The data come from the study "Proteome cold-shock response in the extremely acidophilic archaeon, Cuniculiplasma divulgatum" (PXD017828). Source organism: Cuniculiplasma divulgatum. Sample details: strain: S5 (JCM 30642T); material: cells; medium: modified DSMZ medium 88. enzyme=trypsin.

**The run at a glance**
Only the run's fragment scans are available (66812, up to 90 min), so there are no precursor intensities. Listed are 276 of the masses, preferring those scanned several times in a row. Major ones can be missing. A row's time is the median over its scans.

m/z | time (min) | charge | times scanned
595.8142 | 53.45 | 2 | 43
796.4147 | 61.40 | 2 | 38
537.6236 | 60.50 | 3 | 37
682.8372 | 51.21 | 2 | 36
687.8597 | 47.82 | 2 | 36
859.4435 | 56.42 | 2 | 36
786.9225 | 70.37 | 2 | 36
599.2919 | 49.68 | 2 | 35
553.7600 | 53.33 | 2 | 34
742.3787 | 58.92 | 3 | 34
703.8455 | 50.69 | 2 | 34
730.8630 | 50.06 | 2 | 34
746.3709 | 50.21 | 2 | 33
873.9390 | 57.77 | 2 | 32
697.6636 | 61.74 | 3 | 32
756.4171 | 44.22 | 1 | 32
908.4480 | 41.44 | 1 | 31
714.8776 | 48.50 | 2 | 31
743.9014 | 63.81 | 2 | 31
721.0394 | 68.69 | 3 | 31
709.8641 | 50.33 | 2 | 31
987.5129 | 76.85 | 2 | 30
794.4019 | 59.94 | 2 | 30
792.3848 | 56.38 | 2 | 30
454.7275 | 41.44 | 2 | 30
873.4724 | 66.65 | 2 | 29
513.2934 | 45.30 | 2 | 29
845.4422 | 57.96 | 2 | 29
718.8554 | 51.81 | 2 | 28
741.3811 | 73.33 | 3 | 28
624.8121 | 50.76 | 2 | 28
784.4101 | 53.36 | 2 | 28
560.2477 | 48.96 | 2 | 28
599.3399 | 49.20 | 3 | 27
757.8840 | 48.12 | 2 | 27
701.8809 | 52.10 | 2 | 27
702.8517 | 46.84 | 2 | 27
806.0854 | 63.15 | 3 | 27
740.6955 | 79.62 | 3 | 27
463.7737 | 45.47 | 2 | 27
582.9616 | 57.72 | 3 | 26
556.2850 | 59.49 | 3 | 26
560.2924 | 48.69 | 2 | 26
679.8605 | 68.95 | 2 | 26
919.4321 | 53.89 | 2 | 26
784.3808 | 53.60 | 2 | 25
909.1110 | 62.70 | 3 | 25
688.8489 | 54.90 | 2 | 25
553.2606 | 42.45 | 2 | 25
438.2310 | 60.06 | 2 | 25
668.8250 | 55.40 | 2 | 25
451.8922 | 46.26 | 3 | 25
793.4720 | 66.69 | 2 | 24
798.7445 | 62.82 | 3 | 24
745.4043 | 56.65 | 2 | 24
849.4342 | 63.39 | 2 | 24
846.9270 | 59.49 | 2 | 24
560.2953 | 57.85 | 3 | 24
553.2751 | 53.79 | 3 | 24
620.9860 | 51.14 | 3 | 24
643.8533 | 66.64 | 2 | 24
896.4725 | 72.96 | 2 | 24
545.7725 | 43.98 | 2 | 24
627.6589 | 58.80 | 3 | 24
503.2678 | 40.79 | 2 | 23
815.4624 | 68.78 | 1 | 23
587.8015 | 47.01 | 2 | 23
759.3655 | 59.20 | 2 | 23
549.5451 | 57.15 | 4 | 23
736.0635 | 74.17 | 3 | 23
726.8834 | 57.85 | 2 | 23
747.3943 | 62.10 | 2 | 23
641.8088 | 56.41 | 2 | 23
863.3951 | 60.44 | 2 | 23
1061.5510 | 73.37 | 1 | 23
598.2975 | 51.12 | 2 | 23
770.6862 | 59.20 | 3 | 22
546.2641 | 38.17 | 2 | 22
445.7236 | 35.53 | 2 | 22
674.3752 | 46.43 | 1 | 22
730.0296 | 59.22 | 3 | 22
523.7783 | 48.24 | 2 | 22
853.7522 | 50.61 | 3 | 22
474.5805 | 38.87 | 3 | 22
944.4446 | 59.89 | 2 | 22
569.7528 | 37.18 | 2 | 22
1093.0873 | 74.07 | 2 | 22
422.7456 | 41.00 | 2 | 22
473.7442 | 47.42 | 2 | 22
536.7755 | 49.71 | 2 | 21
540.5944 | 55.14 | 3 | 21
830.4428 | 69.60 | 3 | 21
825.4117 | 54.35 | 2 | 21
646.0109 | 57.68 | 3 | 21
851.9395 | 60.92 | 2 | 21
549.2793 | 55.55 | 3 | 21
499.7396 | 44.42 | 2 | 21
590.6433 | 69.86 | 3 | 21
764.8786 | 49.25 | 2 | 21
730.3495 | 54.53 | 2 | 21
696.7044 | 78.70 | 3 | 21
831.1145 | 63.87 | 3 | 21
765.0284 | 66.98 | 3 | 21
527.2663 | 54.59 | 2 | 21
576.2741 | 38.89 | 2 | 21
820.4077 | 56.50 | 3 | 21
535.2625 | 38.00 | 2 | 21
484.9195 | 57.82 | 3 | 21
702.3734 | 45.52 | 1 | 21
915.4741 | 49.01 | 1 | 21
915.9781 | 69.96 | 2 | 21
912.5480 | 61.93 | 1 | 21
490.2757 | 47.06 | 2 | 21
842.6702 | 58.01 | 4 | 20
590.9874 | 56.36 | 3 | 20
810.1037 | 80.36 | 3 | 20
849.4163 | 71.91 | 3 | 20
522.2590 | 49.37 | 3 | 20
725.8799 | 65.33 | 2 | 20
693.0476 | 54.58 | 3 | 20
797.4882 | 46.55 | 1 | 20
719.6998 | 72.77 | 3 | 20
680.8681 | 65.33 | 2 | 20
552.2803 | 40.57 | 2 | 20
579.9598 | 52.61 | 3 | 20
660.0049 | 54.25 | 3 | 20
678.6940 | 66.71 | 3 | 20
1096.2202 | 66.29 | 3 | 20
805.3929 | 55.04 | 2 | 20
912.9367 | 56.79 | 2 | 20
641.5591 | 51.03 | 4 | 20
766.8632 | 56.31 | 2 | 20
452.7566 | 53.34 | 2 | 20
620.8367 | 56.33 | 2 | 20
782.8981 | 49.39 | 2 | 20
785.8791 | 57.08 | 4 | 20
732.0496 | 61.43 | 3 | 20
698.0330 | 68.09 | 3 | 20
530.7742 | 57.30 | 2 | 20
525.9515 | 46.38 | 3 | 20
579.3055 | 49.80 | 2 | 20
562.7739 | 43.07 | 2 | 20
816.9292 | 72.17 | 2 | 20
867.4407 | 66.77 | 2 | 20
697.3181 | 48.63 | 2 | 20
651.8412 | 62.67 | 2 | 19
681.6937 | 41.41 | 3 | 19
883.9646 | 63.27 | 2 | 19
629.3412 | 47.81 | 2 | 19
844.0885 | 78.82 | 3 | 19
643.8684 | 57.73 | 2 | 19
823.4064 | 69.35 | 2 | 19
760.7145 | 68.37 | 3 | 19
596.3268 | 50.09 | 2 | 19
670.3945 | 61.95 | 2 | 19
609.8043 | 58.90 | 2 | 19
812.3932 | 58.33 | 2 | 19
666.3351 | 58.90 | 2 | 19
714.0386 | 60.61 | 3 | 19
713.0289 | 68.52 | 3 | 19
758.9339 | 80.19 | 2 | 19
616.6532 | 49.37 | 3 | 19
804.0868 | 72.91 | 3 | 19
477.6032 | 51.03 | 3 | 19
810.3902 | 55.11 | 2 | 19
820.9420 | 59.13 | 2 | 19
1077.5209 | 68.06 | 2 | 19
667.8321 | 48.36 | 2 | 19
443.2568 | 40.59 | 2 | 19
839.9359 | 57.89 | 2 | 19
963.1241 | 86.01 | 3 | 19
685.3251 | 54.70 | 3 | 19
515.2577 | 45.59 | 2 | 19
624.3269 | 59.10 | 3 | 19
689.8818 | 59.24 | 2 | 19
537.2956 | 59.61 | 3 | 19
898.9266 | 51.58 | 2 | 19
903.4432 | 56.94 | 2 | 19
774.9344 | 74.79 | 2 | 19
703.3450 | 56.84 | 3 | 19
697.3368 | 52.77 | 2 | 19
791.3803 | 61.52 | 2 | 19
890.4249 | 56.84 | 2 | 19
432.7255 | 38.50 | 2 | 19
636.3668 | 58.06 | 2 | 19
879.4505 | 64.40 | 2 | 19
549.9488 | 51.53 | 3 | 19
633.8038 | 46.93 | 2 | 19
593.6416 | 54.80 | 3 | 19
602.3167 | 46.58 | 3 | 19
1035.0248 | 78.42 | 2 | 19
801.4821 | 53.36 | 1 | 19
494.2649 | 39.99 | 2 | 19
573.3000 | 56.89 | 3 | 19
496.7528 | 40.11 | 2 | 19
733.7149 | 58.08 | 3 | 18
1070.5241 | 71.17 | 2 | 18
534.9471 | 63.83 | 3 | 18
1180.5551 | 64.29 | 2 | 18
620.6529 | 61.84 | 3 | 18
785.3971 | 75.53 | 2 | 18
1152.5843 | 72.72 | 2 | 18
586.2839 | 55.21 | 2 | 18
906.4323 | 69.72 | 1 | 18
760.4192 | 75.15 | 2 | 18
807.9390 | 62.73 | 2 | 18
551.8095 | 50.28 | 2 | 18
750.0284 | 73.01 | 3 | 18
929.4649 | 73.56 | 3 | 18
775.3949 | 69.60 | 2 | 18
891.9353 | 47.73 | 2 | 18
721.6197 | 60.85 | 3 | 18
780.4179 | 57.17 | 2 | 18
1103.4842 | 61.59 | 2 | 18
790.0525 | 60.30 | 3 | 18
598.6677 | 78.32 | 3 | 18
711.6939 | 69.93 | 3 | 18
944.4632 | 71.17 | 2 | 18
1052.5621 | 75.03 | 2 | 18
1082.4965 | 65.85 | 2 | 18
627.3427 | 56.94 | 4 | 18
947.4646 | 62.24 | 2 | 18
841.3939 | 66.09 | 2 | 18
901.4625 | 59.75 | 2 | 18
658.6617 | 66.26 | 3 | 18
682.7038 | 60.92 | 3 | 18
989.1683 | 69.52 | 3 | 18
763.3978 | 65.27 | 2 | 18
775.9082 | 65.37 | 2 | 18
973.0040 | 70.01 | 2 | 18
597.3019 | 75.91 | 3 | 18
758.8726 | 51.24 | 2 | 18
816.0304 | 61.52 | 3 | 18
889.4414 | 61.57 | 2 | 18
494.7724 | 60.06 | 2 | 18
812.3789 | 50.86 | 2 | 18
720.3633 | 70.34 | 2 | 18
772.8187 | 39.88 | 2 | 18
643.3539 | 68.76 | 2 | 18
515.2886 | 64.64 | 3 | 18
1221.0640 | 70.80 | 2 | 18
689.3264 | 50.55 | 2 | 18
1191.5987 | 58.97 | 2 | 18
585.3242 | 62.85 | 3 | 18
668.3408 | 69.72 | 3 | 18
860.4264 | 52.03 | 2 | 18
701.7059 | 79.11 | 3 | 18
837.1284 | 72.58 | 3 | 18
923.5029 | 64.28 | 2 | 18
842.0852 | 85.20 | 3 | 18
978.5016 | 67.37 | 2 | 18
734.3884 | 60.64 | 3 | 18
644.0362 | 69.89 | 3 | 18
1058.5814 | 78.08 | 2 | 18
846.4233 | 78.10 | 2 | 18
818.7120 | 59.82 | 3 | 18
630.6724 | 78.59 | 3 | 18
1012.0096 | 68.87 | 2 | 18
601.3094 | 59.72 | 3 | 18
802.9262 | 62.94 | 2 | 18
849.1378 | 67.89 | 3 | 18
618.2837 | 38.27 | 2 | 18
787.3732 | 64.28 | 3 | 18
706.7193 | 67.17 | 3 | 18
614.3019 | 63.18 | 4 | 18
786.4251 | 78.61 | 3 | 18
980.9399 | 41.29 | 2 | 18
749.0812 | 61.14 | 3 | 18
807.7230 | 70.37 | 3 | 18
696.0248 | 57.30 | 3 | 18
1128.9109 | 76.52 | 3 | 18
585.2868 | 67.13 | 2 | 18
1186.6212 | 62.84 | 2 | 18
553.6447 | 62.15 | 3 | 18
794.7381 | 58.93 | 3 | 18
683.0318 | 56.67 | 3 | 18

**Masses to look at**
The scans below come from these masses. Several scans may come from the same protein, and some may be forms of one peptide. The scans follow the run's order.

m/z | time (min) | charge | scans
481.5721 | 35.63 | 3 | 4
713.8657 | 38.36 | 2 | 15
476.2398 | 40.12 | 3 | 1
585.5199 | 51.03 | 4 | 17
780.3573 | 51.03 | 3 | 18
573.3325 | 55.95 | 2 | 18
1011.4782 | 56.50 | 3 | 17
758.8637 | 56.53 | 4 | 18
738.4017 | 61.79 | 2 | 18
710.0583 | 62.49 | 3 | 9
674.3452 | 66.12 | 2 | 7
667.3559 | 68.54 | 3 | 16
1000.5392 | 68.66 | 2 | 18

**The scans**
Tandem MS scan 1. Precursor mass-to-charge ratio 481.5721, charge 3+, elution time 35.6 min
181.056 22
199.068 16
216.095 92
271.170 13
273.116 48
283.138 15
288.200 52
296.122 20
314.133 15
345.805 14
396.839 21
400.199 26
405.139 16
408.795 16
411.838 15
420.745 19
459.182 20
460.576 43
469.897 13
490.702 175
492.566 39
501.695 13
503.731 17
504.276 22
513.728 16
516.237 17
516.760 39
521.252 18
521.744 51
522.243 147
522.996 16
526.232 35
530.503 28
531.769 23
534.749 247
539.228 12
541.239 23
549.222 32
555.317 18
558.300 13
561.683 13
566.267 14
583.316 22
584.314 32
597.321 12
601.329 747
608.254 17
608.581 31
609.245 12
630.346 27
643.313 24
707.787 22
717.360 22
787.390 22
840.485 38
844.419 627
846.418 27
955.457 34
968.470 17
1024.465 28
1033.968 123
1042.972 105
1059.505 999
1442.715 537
First choice: M[+15.9949]QEPTPIKEEPK (confidence 75%)
Protein: 2-oxoacid dehydrogenase multienzyme complex, dihydrolipoyl acyltransferase (E2) component (CSP5_0254, A0A1N5SJK6), if the peptide is right
Marked peaks: b3+ = 405.14, y7++ = 420.75, y10++ = 584.31, y5+ = 630.35, y7+ = 840.49, p+ = 1442.72

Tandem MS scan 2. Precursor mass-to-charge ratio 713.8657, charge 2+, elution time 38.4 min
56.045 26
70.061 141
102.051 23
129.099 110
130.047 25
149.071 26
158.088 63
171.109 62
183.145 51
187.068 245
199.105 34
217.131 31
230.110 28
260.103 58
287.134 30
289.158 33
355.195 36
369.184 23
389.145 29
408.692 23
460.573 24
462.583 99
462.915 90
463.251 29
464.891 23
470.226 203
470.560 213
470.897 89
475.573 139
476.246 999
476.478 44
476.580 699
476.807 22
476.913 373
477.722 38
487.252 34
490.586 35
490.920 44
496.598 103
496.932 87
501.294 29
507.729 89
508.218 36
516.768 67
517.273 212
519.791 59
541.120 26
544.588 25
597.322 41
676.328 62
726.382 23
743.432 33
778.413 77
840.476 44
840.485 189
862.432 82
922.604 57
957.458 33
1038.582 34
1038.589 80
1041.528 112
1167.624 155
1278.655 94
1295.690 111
First choice: MQEPTPIKEEPK (confidence 90%)
Protein: 2-oxoacid dehydrogenase multienzyme complex, dihydrolipoyl acyltransferase (E2) component (CSP5_0254, A0A1N5SJK6)
Marked peaks: b2+ = 260.10, y3-H2O+ = 355.20, b3+ = 389.15, b8++ = 463.25, y9++ = 519.79, y6+ = 743.43, y7+ = 840.49, y9+ = 1038.58, y10+ = 1167.62, y11-NH3+ = 1278.66, y11+ = 1295.69

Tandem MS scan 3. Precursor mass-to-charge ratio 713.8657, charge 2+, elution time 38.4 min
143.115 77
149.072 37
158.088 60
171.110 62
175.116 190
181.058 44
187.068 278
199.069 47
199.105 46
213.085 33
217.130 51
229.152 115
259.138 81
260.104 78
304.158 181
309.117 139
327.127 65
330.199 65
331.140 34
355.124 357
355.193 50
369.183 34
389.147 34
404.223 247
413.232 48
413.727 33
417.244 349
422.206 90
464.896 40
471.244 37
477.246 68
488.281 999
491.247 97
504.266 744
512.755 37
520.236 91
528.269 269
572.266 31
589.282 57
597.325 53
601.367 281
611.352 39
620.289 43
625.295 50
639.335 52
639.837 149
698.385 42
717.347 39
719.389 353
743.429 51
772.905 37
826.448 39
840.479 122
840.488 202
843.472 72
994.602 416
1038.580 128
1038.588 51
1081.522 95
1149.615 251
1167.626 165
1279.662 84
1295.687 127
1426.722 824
Same precursor as scan 2 and at about the same time. Recurring here: that scan's b2+, b3+, y6+, y7+, y9+, y10+ and y11+.
First choice: MQEPTPIKEEPK (confidence 90%)
Protein: 2-oxoacid dehydrogenase multienzyme complex, dihydrolipoyl acyltransferase (E2) component (CSP5_0254, A0A1N5SJK6)
Marked peaks: b2+ = 260.10, y3-H2O+ = 355.19, b3+ = 389.15, y11-H2O++ = 639.34, y11-NH3++ = 639.84, y6+ = 743.43, y7+ = 840.48, y9+ = 1038.58, y10-H2O+ = 1149.62, y10+ = 1167.63, y11+ = 1295.69, p+ = 1426.72

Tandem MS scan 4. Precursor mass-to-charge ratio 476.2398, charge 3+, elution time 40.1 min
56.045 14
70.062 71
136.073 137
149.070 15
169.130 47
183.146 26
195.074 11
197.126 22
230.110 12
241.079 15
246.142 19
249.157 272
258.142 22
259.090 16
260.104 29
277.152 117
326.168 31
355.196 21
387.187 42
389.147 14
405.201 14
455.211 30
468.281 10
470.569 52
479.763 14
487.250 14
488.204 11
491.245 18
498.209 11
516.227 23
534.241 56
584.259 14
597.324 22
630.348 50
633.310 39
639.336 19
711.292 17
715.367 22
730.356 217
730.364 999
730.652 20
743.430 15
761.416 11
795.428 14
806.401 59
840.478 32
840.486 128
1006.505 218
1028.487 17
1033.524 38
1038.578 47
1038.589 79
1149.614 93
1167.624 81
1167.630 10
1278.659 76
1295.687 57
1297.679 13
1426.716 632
Same neutral mass as scan 2, at another charge, but 2 min later. Shared peaks include scan 2's b2+, b3+, y6+, y7+, y9+, y10+ and y11+.
First choice: MQEPTPIKEEPK (confidence 90%)
Protein: 2-oxoacid dehydrogenase multienzyme complex, dihydrolipoyl acyltransferase (E2) component (CSP5_0254, A0A1N5SJK6)
Marked peaks: b2+ = 260.10, y3-H2O+ = 355.20, b3+ = 389.15, p-NH3+++ = 470.57, y5+ = 630.35, y11-H2O++ = 639.34, y6+ = 743.43, y7+ = 840.49, y9+ = 1038.58, y10-H2O+ = 1149.61, y10+ = 1167.62, y11-NH3+ = 1278.66, y11+ = 1295.69, p+ = 1426.72

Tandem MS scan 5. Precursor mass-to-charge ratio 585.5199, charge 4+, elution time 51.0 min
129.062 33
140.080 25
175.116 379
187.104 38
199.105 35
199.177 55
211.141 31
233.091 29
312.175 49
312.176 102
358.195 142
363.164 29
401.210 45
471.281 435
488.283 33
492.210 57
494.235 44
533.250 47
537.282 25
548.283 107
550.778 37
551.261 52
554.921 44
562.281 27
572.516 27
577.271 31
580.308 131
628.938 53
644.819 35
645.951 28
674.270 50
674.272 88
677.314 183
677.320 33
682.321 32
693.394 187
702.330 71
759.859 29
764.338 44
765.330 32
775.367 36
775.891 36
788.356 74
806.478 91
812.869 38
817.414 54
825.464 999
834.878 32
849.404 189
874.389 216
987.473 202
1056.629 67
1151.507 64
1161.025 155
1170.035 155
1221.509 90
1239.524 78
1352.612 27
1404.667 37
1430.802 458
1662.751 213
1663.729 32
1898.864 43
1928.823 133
First choice: KGTNFESGDDSTIISLSC[+57.0215]DHR (confidence 99%)
Protein: 2-oxoacid dehydrogenase multienzyme complex, dihydrolipoyl acyltransferase (E2) component (CSP5_0254, A0A1N5SJK6)
Marked peaks: y1+ = 175.12, y2+ = 312.18, int TNF = 363.16, b4+ = 401.21, int TNFE = 492.21, y8++ = 494.24, b5+ = 548.28, y9++ = 550.78, y15+++ = 554.92, y11++ = 644.82, y5+ = 674.27, b6+ = 677.32, y12++ = 702.33, y13++ = 759.86, y14++ = 788.36, y7+ = 874.39, y8+ = 987.47, p++ = 1170.04, b12-H2O+ = 1221.51, b12+ = 1239.52, b13+ = 1352.61, y15+ = 1662.75

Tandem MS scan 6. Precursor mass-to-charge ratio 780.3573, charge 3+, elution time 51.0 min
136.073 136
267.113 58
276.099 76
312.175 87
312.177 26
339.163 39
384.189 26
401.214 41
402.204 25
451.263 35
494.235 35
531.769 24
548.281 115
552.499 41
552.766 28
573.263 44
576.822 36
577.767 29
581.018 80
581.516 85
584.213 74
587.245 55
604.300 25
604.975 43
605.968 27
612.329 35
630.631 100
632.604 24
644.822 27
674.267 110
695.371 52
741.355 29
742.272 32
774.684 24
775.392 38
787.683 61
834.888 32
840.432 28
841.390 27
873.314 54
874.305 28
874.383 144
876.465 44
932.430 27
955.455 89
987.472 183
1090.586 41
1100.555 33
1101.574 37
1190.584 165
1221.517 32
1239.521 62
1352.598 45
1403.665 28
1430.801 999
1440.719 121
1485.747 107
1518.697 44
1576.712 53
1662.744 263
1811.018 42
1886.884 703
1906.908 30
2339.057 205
Same neutral mass as scan 5, at another charge and at about the same time. Recurring here: that scan's b13+, y2+, y5+, y7+, y8+, y8++, y11++ and y15+.
First choice: KGTNFESGDDSTIISLSC[+57.0215]DHR (confidence 99%)
Protein: 2-oxoacid dehydrogenase multienzyme complex, dihydrolipoyl acyltransferase (E2) component (CSP5_0254, A0A1N5SJK6)
Marked peaks: y2+ = 312.18, b6++ = 339.16, b4-NH3+ = 384.19, b4+ = 401.21, y8++ = 494.24, b5+ = 548.28, y4+ = 587.25, y11++ = 644.82, y5+ = 674.27, p-NH3+++ = 774.68, y7+ = 874.38, y8+ = 987.47, y9+ = 1100.56, b12-H2O+ = 1221.52, b12+ = 1239.52, b13+ = 1352.60, y12+ = 1403.67, y13+ = 1518.70, y15+ = 1662.74, p+ = 2339.06

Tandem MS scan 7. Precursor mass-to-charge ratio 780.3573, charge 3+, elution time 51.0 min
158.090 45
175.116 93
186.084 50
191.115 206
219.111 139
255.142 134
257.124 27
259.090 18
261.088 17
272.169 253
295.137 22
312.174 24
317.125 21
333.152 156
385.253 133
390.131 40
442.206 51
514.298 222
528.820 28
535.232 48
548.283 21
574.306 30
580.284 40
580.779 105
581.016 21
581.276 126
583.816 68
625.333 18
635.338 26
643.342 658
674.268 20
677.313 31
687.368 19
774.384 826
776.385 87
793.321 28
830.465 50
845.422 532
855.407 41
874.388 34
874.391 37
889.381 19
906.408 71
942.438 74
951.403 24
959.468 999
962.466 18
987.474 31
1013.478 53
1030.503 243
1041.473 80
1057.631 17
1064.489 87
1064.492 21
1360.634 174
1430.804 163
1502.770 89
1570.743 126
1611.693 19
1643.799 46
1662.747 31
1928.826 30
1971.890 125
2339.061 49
The same precursor as scan 6 and at about the same time. The peaks in common include that scan's b5+, y2+, y5+, y7+, y8+ and y15+.
First choice: KGTNFESGDDSTIISLSC[+57.0215]DHR (confidence 90%)
Protein: 2-oxoacid dehydrogenase multienzyme complex, dihydrolipoyl acyltransferase (E2) component (CSP5_0254, A0A1N5SJK6)
Marked peaks: y1-NH3+ = 158.09, y1+ = 175.12, y2+ = 312.17, b5+ = 548.28, y5+ = 674.27, b6+ = 677.31, y7+ = 874.39, y8+ = 987.47, y15+ = 1662.75, p+ = 2339.06

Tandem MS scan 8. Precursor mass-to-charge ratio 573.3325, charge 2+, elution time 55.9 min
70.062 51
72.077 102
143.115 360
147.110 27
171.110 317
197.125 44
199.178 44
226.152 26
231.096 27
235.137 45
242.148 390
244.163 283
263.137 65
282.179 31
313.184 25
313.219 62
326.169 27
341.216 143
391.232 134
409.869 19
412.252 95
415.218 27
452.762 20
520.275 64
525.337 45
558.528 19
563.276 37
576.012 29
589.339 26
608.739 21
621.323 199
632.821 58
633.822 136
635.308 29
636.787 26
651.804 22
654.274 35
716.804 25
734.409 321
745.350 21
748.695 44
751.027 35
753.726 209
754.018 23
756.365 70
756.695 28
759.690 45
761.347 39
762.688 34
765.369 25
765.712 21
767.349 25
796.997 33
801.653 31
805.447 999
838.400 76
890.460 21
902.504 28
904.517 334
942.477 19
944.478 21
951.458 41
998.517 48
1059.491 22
First choice: AVAVALTEFPK (confidence 99%)
Protein: 2-oxoacid dehydrogenase multienzyme complex, dihydrolipoyl acyltransferase (E2) component (CSP5_0254, A0A1N5SJK6)
Marked peaks: y1+ = 147.11, b2+ = 171.11, int TE = 231.10, b3+ = 242.15, y2+ = 244.16, a4+ = 313.22, b4+ = 341.22, y3+ = 391.23, b5+ = 412.25, int ALTE = 415.22, y8++ = 452.76, y4+ = 520.28, b6+ = 525.34, y5+ = 621.32, y6+ = 734.41, y7+ = 805.45, b9+ = 902.50, y8+ = 904.52

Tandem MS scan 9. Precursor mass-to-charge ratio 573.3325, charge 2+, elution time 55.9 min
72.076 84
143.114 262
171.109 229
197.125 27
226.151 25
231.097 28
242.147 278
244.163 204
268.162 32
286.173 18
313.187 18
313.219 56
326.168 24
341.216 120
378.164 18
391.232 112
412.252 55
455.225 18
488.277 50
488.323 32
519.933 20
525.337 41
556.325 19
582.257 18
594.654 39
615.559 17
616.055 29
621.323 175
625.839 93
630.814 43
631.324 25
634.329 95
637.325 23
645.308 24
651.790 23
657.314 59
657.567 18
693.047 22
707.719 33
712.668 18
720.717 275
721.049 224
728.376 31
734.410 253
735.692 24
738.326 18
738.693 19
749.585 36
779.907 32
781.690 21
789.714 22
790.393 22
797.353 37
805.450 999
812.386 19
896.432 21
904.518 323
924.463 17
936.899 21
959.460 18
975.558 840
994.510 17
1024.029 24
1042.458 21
Same precursor as scan 8 and at about the same time. Recurring here: that scan's b5+, b6+, y2+, y3+, y5+, y6+, y7+ and y8+.
First choice: AVAVALTEFPK (confidence 99%)
Protein: 2-oxoacid dehydrogenase multienzyme complex, dihydrolipoyl acyltransferase (E2) component (CSP5_0254, A0A1N5SJK6)
Marked peaks: b2+ = 171.11, int TE = 231.10, b3+ = 242.15, y2+ = 244.16, int ALT = 286.17, b4+ = 341.22, int TEF = 378.16, y3+ = 391.23, b5+ = 412.25, y9++ = 488.28, b6+ = 525.34, y5+ = 621.32, y6+ = 734.41, y7+ = 805.45, y8+ = 904.52, y9+ = 975.56

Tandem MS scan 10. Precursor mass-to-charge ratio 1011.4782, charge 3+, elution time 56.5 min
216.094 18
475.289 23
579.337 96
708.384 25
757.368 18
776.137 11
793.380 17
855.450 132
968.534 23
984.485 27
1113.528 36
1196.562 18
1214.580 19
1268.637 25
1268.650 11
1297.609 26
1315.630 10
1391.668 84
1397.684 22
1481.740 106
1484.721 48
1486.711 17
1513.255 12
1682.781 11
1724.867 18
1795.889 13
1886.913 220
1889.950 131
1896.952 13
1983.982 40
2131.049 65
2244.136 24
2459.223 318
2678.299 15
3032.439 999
First choice: EPEPALHVEETTNTSEGDQIFEPHGLR (confidence 90%)
Protein: 2-oxoacid dehydrogenase multienzyme complex, dihydrolipoyl acyltransferase (E2) component (CSP5_0254, A0A1N5SJK6)
Marked peaks: y5+ = 579.34, y6+ = 708.38, y14++ = 793.38, y7+ = 855.45, y8+ = 968.53, b9-H2O+ = 984.49, b10-H2O+ = 1113.53, b11-H2O+ = 1214.58, y11+ = 1268.64, b12-H2O+ = 1315.63, y12+ = 1397.68, y13+ = 1484.72, y15-NH3+ = 1682.78, p+ = 3032.44

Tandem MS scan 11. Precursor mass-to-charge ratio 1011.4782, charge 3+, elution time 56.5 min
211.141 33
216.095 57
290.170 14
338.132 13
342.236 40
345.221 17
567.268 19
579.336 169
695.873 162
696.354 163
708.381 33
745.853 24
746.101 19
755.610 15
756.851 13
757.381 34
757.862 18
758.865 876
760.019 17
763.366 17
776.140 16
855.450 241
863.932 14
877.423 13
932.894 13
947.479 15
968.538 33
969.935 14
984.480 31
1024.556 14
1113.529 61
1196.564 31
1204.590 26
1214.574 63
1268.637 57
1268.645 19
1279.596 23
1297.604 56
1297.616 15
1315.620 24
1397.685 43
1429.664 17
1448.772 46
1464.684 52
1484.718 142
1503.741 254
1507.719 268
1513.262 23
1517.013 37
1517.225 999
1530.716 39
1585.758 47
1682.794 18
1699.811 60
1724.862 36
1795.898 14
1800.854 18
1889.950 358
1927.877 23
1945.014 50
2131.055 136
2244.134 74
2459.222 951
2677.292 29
The same precursor as scan 10 and at about the same time. The peaks in common include scan 10's y5+, y6+, y7+, y8+, y11+, y12+ and y13+.
First choice: EPEPALHVEETTNTSEGDQIFEPHGLR (confidence 99%)
Protein: 2-oxoacid dehydrogenase multienzyme complex, dihydrolipoyl acyltransferase (E2) component (CSP5_0254, A0A1N5SJK6)
Marked peaks: y5++ = 290.17, b3-H2O+ = 338.13, y3+ = 345.22, y5+ = 579.34, y6+ = 708.38, y7+ = 855.45, y8+ = 968.54, b9-H2O+ = 984.48, b10-H2O+ = 1113.53, b11-H2O+ = 1214.57, y11+ = 1268.64, b12-H2O+ = 1315.62, y12+ = 1397.69, b26++ = 1429.66, y13+ = 1484.72, b14-H2O+ = 1530.72, y14+ = 1585.76, y15-NH3+ = 1682.79, y15+ = 1699.81, y16+ = 1800.85, y24+ = 2677.29

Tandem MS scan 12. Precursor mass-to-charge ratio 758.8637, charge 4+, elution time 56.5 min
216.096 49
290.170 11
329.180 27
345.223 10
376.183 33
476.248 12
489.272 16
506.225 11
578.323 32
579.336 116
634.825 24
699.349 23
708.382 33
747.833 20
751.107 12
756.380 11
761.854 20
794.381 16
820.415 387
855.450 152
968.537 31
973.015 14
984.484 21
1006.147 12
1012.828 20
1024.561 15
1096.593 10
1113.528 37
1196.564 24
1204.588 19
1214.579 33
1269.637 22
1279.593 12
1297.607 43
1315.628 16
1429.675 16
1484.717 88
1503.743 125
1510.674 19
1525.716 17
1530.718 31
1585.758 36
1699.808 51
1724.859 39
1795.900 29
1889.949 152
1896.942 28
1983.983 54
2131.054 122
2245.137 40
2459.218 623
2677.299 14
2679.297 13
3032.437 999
The same neutral mass as scan 10, in a different charge state and at about the same time. Shared peaks include scan 10's y5+, y6+, y7+, y8+ and y13+.
First choice: EPEPALHVEETTNTSEGDQIFEPHGLR (confidence 99%)
Protein: 2-oxoacid dehydrogenase multienzyme complex, dihydrolipoyl acyltransferase (E2) component (CSP5_0254, A0A1N5SJK6)
Marked peaks: y5++ = 290.17, y3+ = 345.22, b5-H2O+ = 506.23, y5+ = 579.34, y11++ = 634.83, y12++ = 699.35, y6+ = 708.38, b7-H2O+ = 756.38, y7+ = 855.45, y8+ = 968.54, b9-H2O+ = 984.48, y9+ = 1096.59, b10-H2O+ = 1113.53, b11-H2O+ = 1214.58, b12-H2O+ = 1315.63, b26++ = 1429.68, y13+ = 1484.72, b14-H2O+ = 1530.72, y14+ = 1585.76, y15+ = 1699.81, y24+ = 2677.30, p+ = 3032.44

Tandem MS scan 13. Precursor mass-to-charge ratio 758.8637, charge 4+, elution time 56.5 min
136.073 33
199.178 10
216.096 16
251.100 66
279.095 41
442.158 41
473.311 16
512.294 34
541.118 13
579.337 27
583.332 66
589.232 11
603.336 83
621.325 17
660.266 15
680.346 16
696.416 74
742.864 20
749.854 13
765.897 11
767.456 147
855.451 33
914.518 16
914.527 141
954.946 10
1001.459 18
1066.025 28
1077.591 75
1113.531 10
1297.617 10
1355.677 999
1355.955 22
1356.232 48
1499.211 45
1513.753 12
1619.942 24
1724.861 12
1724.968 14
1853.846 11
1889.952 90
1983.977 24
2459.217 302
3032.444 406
First choice: EPEPALHVEETTNTSEGDQIFEPHGLR (confidence 60%)
Protein: 2-oxoacid dehydrogenase multienzyme complex, dihydrolipoyl acyltransferase (E2) component (CSP5_0254, A0A1N5SJK6), if the peptide is right
Marked peaks: y5+ = 579.34, y13++ = 742.86, y7+ = 855.45, b10-H2O+ = 1113.53

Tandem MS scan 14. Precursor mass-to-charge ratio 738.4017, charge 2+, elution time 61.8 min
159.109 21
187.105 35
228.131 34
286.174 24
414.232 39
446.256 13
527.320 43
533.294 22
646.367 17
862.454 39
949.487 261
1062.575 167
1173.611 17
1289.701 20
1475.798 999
First choice: SVVQISSEISDLAK (confidence 99%)
Protein: 2-oxoacid dehydrogenase multienzyme complex, dihydrolipoyl acyltransferase (E2) component (CSP5_0254, A0A1N5SJK6)
Marked peaks: b2+ = 187.11, b3+ = 286.17, b4+ = 414.23, y4+ = 446.26, b5+ = 527.32, y5+ = 533.29, y6+ = 646.37, y8+ = 862.45, y9+ = 949.49, y10+ = 1062.58, y11-NH3+ = 1173.61, y12+ = 1289.70, p+ = 1475.80

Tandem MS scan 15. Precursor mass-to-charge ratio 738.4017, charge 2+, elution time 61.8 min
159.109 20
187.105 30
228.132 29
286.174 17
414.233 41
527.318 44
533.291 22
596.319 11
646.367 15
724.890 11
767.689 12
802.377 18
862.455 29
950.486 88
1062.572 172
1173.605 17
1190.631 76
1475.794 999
Same precursor as scan 14 and at about the same time. Recurring here: scan 14's b2+, b3+, b4+, b5+, y5+, y6+, y8+ and y10+.
First choice: SVVQISSEISDLAK (confidence 99%)
Protein: 2-oxoacid dehydrogenase multienzyme complex, dihydrolipoyl acyltransferase (E2) component (CSP5_0254, A0A1N5SJK6)
Marked peaks: b2+ = 187.11, b3+ = 286.17, b4+ = 414.23, b5+ = 527.32, y5+ = 533.29, y6+ = 646.37, y8+ = 862.46, y10+ = 1062.57, y11-NH3+ = 1173.61, y11+ = 1190.63, p+ = 1475.79

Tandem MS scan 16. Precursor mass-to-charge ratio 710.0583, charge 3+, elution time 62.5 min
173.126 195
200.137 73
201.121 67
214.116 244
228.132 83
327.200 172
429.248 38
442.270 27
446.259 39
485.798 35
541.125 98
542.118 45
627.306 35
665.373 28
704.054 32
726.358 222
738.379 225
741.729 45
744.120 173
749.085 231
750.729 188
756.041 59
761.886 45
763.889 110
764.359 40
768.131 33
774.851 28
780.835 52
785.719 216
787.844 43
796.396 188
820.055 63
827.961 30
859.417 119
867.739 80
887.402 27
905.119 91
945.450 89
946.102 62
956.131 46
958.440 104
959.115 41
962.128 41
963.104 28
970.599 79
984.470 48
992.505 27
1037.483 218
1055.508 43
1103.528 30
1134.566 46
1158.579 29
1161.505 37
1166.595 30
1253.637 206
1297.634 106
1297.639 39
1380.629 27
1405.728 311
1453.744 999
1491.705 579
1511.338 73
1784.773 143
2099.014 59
First choice: no reliable match

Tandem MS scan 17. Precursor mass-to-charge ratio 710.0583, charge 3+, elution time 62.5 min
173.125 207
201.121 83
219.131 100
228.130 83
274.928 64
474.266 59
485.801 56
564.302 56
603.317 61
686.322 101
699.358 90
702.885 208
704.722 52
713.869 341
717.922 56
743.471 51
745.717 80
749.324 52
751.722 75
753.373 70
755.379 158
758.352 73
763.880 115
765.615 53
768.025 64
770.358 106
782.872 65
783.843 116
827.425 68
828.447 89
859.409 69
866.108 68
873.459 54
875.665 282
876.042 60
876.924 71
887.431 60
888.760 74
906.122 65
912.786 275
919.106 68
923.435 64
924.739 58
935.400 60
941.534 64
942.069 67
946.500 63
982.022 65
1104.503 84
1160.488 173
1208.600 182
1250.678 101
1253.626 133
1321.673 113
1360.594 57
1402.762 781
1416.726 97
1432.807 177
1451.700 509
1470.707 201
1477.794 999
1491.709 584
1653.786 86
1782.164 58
First choice: KDINMGVAIDTPSGLTVAVVK (confidence 30%)
Protein: 2-oxoacid dehydrogenase multienzyme complex, dihydrolipoyl acyltransferase (E2) component (CSP5_0254, A0A1N5SJK6), if the peptide is right
Marked peaks: y3++ = 173.13, y10++ = 485.80

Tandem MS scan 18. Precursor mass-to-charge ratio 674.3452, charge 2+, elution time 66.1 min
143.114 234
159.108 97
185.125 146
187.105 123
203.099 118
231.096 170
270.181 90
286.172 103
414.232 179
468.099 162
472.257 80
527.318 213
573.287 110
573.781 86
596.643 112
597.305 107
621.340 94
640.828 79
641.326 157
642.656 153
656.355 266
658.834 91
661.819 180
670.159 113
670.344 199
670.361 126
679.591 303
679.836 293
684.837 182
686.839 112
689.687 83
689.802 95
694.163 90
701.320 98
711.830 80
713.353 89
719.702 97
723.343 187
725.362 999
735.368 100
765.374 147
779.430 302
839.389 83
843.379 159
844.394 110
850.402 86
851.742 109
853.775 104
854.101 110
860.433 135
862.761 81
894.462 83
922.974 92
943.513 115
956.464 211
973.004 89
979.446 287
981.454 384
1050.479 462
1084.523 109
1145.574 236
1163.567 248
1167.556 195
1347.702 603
Against scan 14, this peptide measures about 128.11 Da lighter. Recurring here: that scan's b2+, b3+, b4+ and b5+.
First choice: SVVQISSEISDLA (confidence 65%)
Protein: 2-oxoacid dehydrogenase multienzyme complex, dihydrolipoyl acyltransferase (E2) component (CSP5_0254, A0A1N5SJK6), if the peptide is right
Marked peaks: b2+ = 187.11, b3+ = 286.17, b4+ = 414.23, b5+ = 527.32, b9+ = 943.51, b11+ = 1145.57, p+ = 1347.70

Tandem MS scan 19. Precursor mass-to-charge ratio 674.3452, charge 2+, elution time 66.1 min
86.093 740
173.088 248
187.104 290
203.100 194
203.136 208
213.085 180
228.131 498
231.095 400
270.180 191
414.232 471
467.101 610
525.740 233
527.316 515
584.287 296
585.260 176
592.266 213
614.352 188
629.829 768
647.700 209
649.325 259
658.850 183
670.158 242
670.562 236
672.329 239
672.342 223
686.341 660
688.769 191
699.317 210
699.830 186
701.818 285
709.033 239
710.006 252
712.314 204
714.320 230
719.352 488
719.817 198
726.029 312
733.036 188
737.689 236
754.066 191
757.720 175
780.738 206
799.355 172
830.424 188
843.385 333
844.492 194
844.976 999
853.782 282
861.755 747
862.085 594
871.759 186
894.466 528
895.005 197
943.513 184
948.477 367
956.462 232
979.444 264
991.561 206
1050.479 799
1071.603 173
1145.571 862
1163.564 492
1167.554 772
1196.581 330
Against scan 14, this peptide measures about 128.11 Da lighter. The peaks in common include that scan's b2+, b4+ and b5+.
First choice: SVVQISSEISDLA (confidence 75%)
Protein: 2-oxoacid dehydrogenase multienzyme complex, dihydrolipoyl acyltransferase (E2) component (CSP5_0254, A0A1N5SJK6), if the peptide is right
Marked peaks: b2+ = 187.10, y2+ = 203.14, b4+ = 414.23, b5+ = 527.32, b6+ = 614.35, b8+ = 830.42, b9+ = 943.51, b11+ = 1145.57

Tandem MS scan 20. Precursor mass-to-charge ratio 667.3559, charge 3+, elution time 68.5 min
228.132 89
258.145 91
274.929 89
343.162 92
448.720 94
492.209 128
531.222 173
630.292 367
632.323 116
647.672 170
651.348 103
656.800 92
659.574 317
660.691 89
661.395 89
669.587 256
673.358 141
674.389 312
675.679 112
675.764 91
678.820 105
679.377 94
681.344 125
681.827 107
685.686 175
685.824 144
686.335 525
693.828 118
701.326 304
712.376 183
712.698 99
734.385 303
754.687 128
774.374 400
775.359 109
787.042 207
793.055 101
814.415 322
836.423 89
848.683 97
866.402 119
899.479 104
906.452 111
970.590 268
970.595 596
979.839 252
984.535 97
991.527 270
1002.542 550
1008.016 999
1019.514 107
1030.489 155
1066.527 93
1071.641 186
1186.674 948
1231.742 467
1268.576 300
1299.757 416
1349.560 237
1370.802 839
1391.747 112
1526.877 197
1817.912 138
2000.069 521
First choice: DINMGVAIDTPSGLTVAVVK (confidence 90%)
Protein: 2-oxoacid dehydrogenase multienzyme complex, dihydrolipoyl acyltransferase (E2) component (CSP5_0254, A0A1N5SJK6)
Marked peaks: int SGL = 258.15, b3+ = 343.16, b5+ = 531.22, b6+ = 630.29, b7+ = 701.33, b8+ = 814.42, y10+ = 970.60, b10+ = 1030.49, y11+ = 1071.64, y12+ = 1186.67, y13+ = 1299.76, y14+ = 1370.80, y16+ = 1526.88, p+ = 2000.07

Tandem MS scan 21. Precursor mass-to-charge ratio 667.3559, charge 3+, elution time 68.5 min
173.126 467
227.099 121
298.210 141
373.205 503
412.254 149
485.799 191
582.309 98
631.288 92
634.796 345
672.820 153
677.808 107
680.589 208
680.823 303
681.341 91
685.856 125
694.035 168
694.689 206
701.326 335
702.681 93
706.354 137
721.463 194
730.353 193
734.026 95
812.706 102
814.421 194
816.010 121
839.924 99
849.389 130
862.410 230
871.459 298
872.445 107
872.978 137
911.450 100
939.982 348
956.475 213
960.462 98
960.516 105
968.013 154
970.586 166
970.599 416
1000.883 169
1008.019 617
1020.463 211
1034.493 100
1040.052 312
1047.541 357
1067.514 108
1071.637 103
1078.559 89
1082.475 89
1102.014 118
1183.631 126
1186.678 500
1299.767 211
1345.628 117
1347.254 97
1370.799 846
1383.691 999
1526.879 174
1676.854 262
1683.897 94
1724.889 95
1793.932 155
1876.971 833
The same precursor as scan 20 and at about the same time. Shared peaks include that scan's b7+, b8+, y10+, y11+, y12+, y13+, y14+ and y16+.
First choice: DINMGVAIDTPSGLTVAVVK (confidence 90%)
Protein: 2-oxoacid dehydrogenase multienzyme complex, dihydrolipoyl acyltransferase (E2) component (CSP5_0254, A0A1N5SJK6)
Marked peaks: y3++ = 173.13, y10++ = 485.80, b7+ = 701.33, b8+ = 814.42, y10+ = 970.60, y11+ = 1071.64, y12+ = 1186.68, y13+ = 1299.77, y14+ = 1370.80, y16+ = 1526.88

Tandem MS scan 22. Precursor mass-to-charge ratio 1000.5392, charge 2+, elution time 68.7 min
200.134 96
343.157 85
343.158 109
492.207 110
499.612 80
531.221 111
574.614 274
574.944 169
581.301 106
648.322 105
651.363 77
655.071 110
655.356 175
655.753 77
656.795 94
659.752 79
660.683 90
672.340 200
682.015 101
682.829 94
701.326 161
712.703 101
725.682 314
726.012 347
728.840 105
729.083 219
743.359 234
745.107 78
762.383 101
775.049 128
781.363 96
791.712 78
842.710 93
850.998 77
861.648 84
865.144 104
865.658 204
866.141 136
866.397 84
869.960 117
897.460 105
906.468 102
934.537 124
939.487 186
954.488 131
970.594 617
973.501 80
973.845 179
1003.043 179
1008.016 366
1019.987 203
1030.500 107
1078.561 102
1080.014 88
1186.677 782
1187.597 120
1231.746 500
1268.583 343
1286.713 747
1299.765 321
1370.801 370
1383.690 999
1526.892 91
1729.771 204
Same neutral mass as scan 20, at another charge and at about the same time. The peaks in common include that scan's b5+, b7+, b10+, y10+, y12+, y13+, y14+ and y16+.
First choice: DINMGVAIDTPSGLTVAVVK (confidence 90%)
Protein: 2-oxoacid dehydrogenase multienzyme complex, dihydrolipoyl acyltransferase (E2) component (CSP5_0254, A0A1N5SJK6)
Marked peaks: b3+ = 343.16, b5+ = 531.22, b7+ = 701.33, y19-NH3++ = 934.54, y10+ = 970.59, b10+ = 1030.50, y12+ = 1186.68, y13+ = 1299.77, y14+ = 1370.80, y16+ = 1526.89

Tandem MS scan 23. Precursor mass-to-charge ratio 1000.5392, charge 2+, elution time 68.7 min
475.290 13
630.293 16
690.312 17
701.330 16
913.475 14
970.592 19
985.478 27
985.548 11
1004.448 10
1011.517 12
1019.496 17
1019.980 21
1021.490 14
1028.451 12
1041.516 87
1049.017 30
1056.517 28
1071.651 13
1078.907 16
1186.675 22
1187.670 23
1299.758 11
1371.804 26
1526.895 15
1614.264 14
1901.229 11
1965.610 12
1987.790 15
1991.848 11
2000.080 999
Same precursor as scan 22 and at about the same time. Shared peaks include scan 22's b7+, y10+, y12+, y13+ and y16+.
First choice: DINMGVAIDTPSGLTVAVVK (confidence 90%)
Protein: 2-oxoacid dehydrogenase multienzyme complex, dihydrolipoyl acyltransferase (E2) component (CSP5_0254, A0A1N5SJK6)
Marked peaks: b6+ = 630.29, b7+ = 701.33, y10+ = 970.59, y11+ = 1071.65, y12+ = 1186.68, y12+ M+1 = 1187.67, y13+ = 1299.76, y16+ = 1526.90, p+ = 2000.08

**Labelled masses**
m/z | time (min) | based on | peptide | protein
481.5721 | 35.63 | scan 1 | M[+15.9949]QEPTPIKEEPK (uncertain) | 2-oxoacid dehydrogenase multienzyme complex, dihydrolipoyl acyltransferase (E2) component (A0A1N5SJK6), if the peptide is right
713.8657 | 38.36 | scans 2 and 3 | MQEPTPIKEEPK | 2-oxoacid dehydrogenase multienzyme complex, dihydrolipoyl acyltransferase (E2) component (A0A1N5SJK6)
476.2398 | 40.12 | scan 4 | MQEPTPIKEEPK | 2-oxoacid dehydrogenase multienzyme complex, dihydrolipoyl acyltransferase (E2) component (A0A1N5SJK6)
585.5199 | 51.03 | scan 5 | KGTNFESGDDSTIISLSC[+57.0215]DHR | 2-oxoacid dehydrogenase multienzyme complex, dihydrolipoyl acyltransferase (E2) component (A0A1N5SJK6)
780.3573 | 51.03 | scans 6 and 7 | KGTNFESGDDSTIISLSC[+57.0215]DHR | 2-oxoacid dehydrogenase multienzyme complex, dihydrolipoyl acyltransferase (E2) component (A0A1N5SJK6)
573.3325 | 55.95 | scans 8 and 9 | AVAVALTEFPK | 2-oxoacid dehydrogenase multienzyme complex, dihydrolipoyl acyltransferase (E2) component (A0A1N5SJK6)
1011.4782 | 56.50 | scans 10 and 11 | EPEPALHVEETTNTSEGDQIFEPHGLR | 2-oxoacid dehydrogenase multienzyme complex, dihydrolipoyl acyltransferase (E2) component (A0A1N5SJK6)
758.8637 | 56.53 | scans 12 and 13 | EPEPALHVEETTNTSEGDQIFEPHGLR | 2-oxoacid dehydrogenase multienzyme complex, dihydrolipoyl acyltransferase (E2) component (A0A1N5SJK6)
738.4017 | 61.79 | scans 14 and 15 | SVVQISSEISDLAK | 2-oxoacid dehydrogenase multienzyme complex, dihydrolipoyl acyltransferase (E2) component (A0A1N5SJK6)
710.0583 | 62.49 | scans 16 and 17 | KDINMGVAIDTPSGLTVAVVK (only a guess) | 2-oxoacid dehydrogenase multienzyme complex, dihydrolipoyl acyltransferase (E2) component (A0A1N5SJK6), if the peptide is right
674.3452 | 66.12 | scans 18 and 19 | SVVQISSEISDLA (uncertain) | 2-oxoacid dehydrogenase multienzyme complex, dihydrolipoyl acyltransferase (E2) component (A0A1N5SJK6), if the peptide is right
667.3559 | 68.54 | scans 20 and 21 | DINMGVAIDTPSGLTVAVVK | 2-oxoacid dehydrogenase multienzyme complex, dihydrolipoyl acyltransferase (E2) component (A0A1N5SJK6)
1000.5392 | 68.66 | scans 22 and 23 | DINMGVAIDTPSGLTVAVVK | 2-oxoacid dehydrogenase multienzyme complex, dihydrolipoyl acyltransferase (E2) component (A0A1N5SJK6)

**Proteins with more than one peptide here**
- Scans 2, 3, 4, 5, 6, 7, 8, 9, 10, 11, 12, 14, 15, 20, 21, 22 and 23: 6 peptides of 2-oxoacid dehydrogenase multienzyme complex, dihydrolipoyl acyltransferase (E2) component (CSP5_0254, A0A1N5SJK6). These scans cover residues 203-214, 223-249, 300-310, 327-346, 352-365 and 415-435 of its 462 residues. Scans 1, 13, 17, 18 and 19 may belong here too.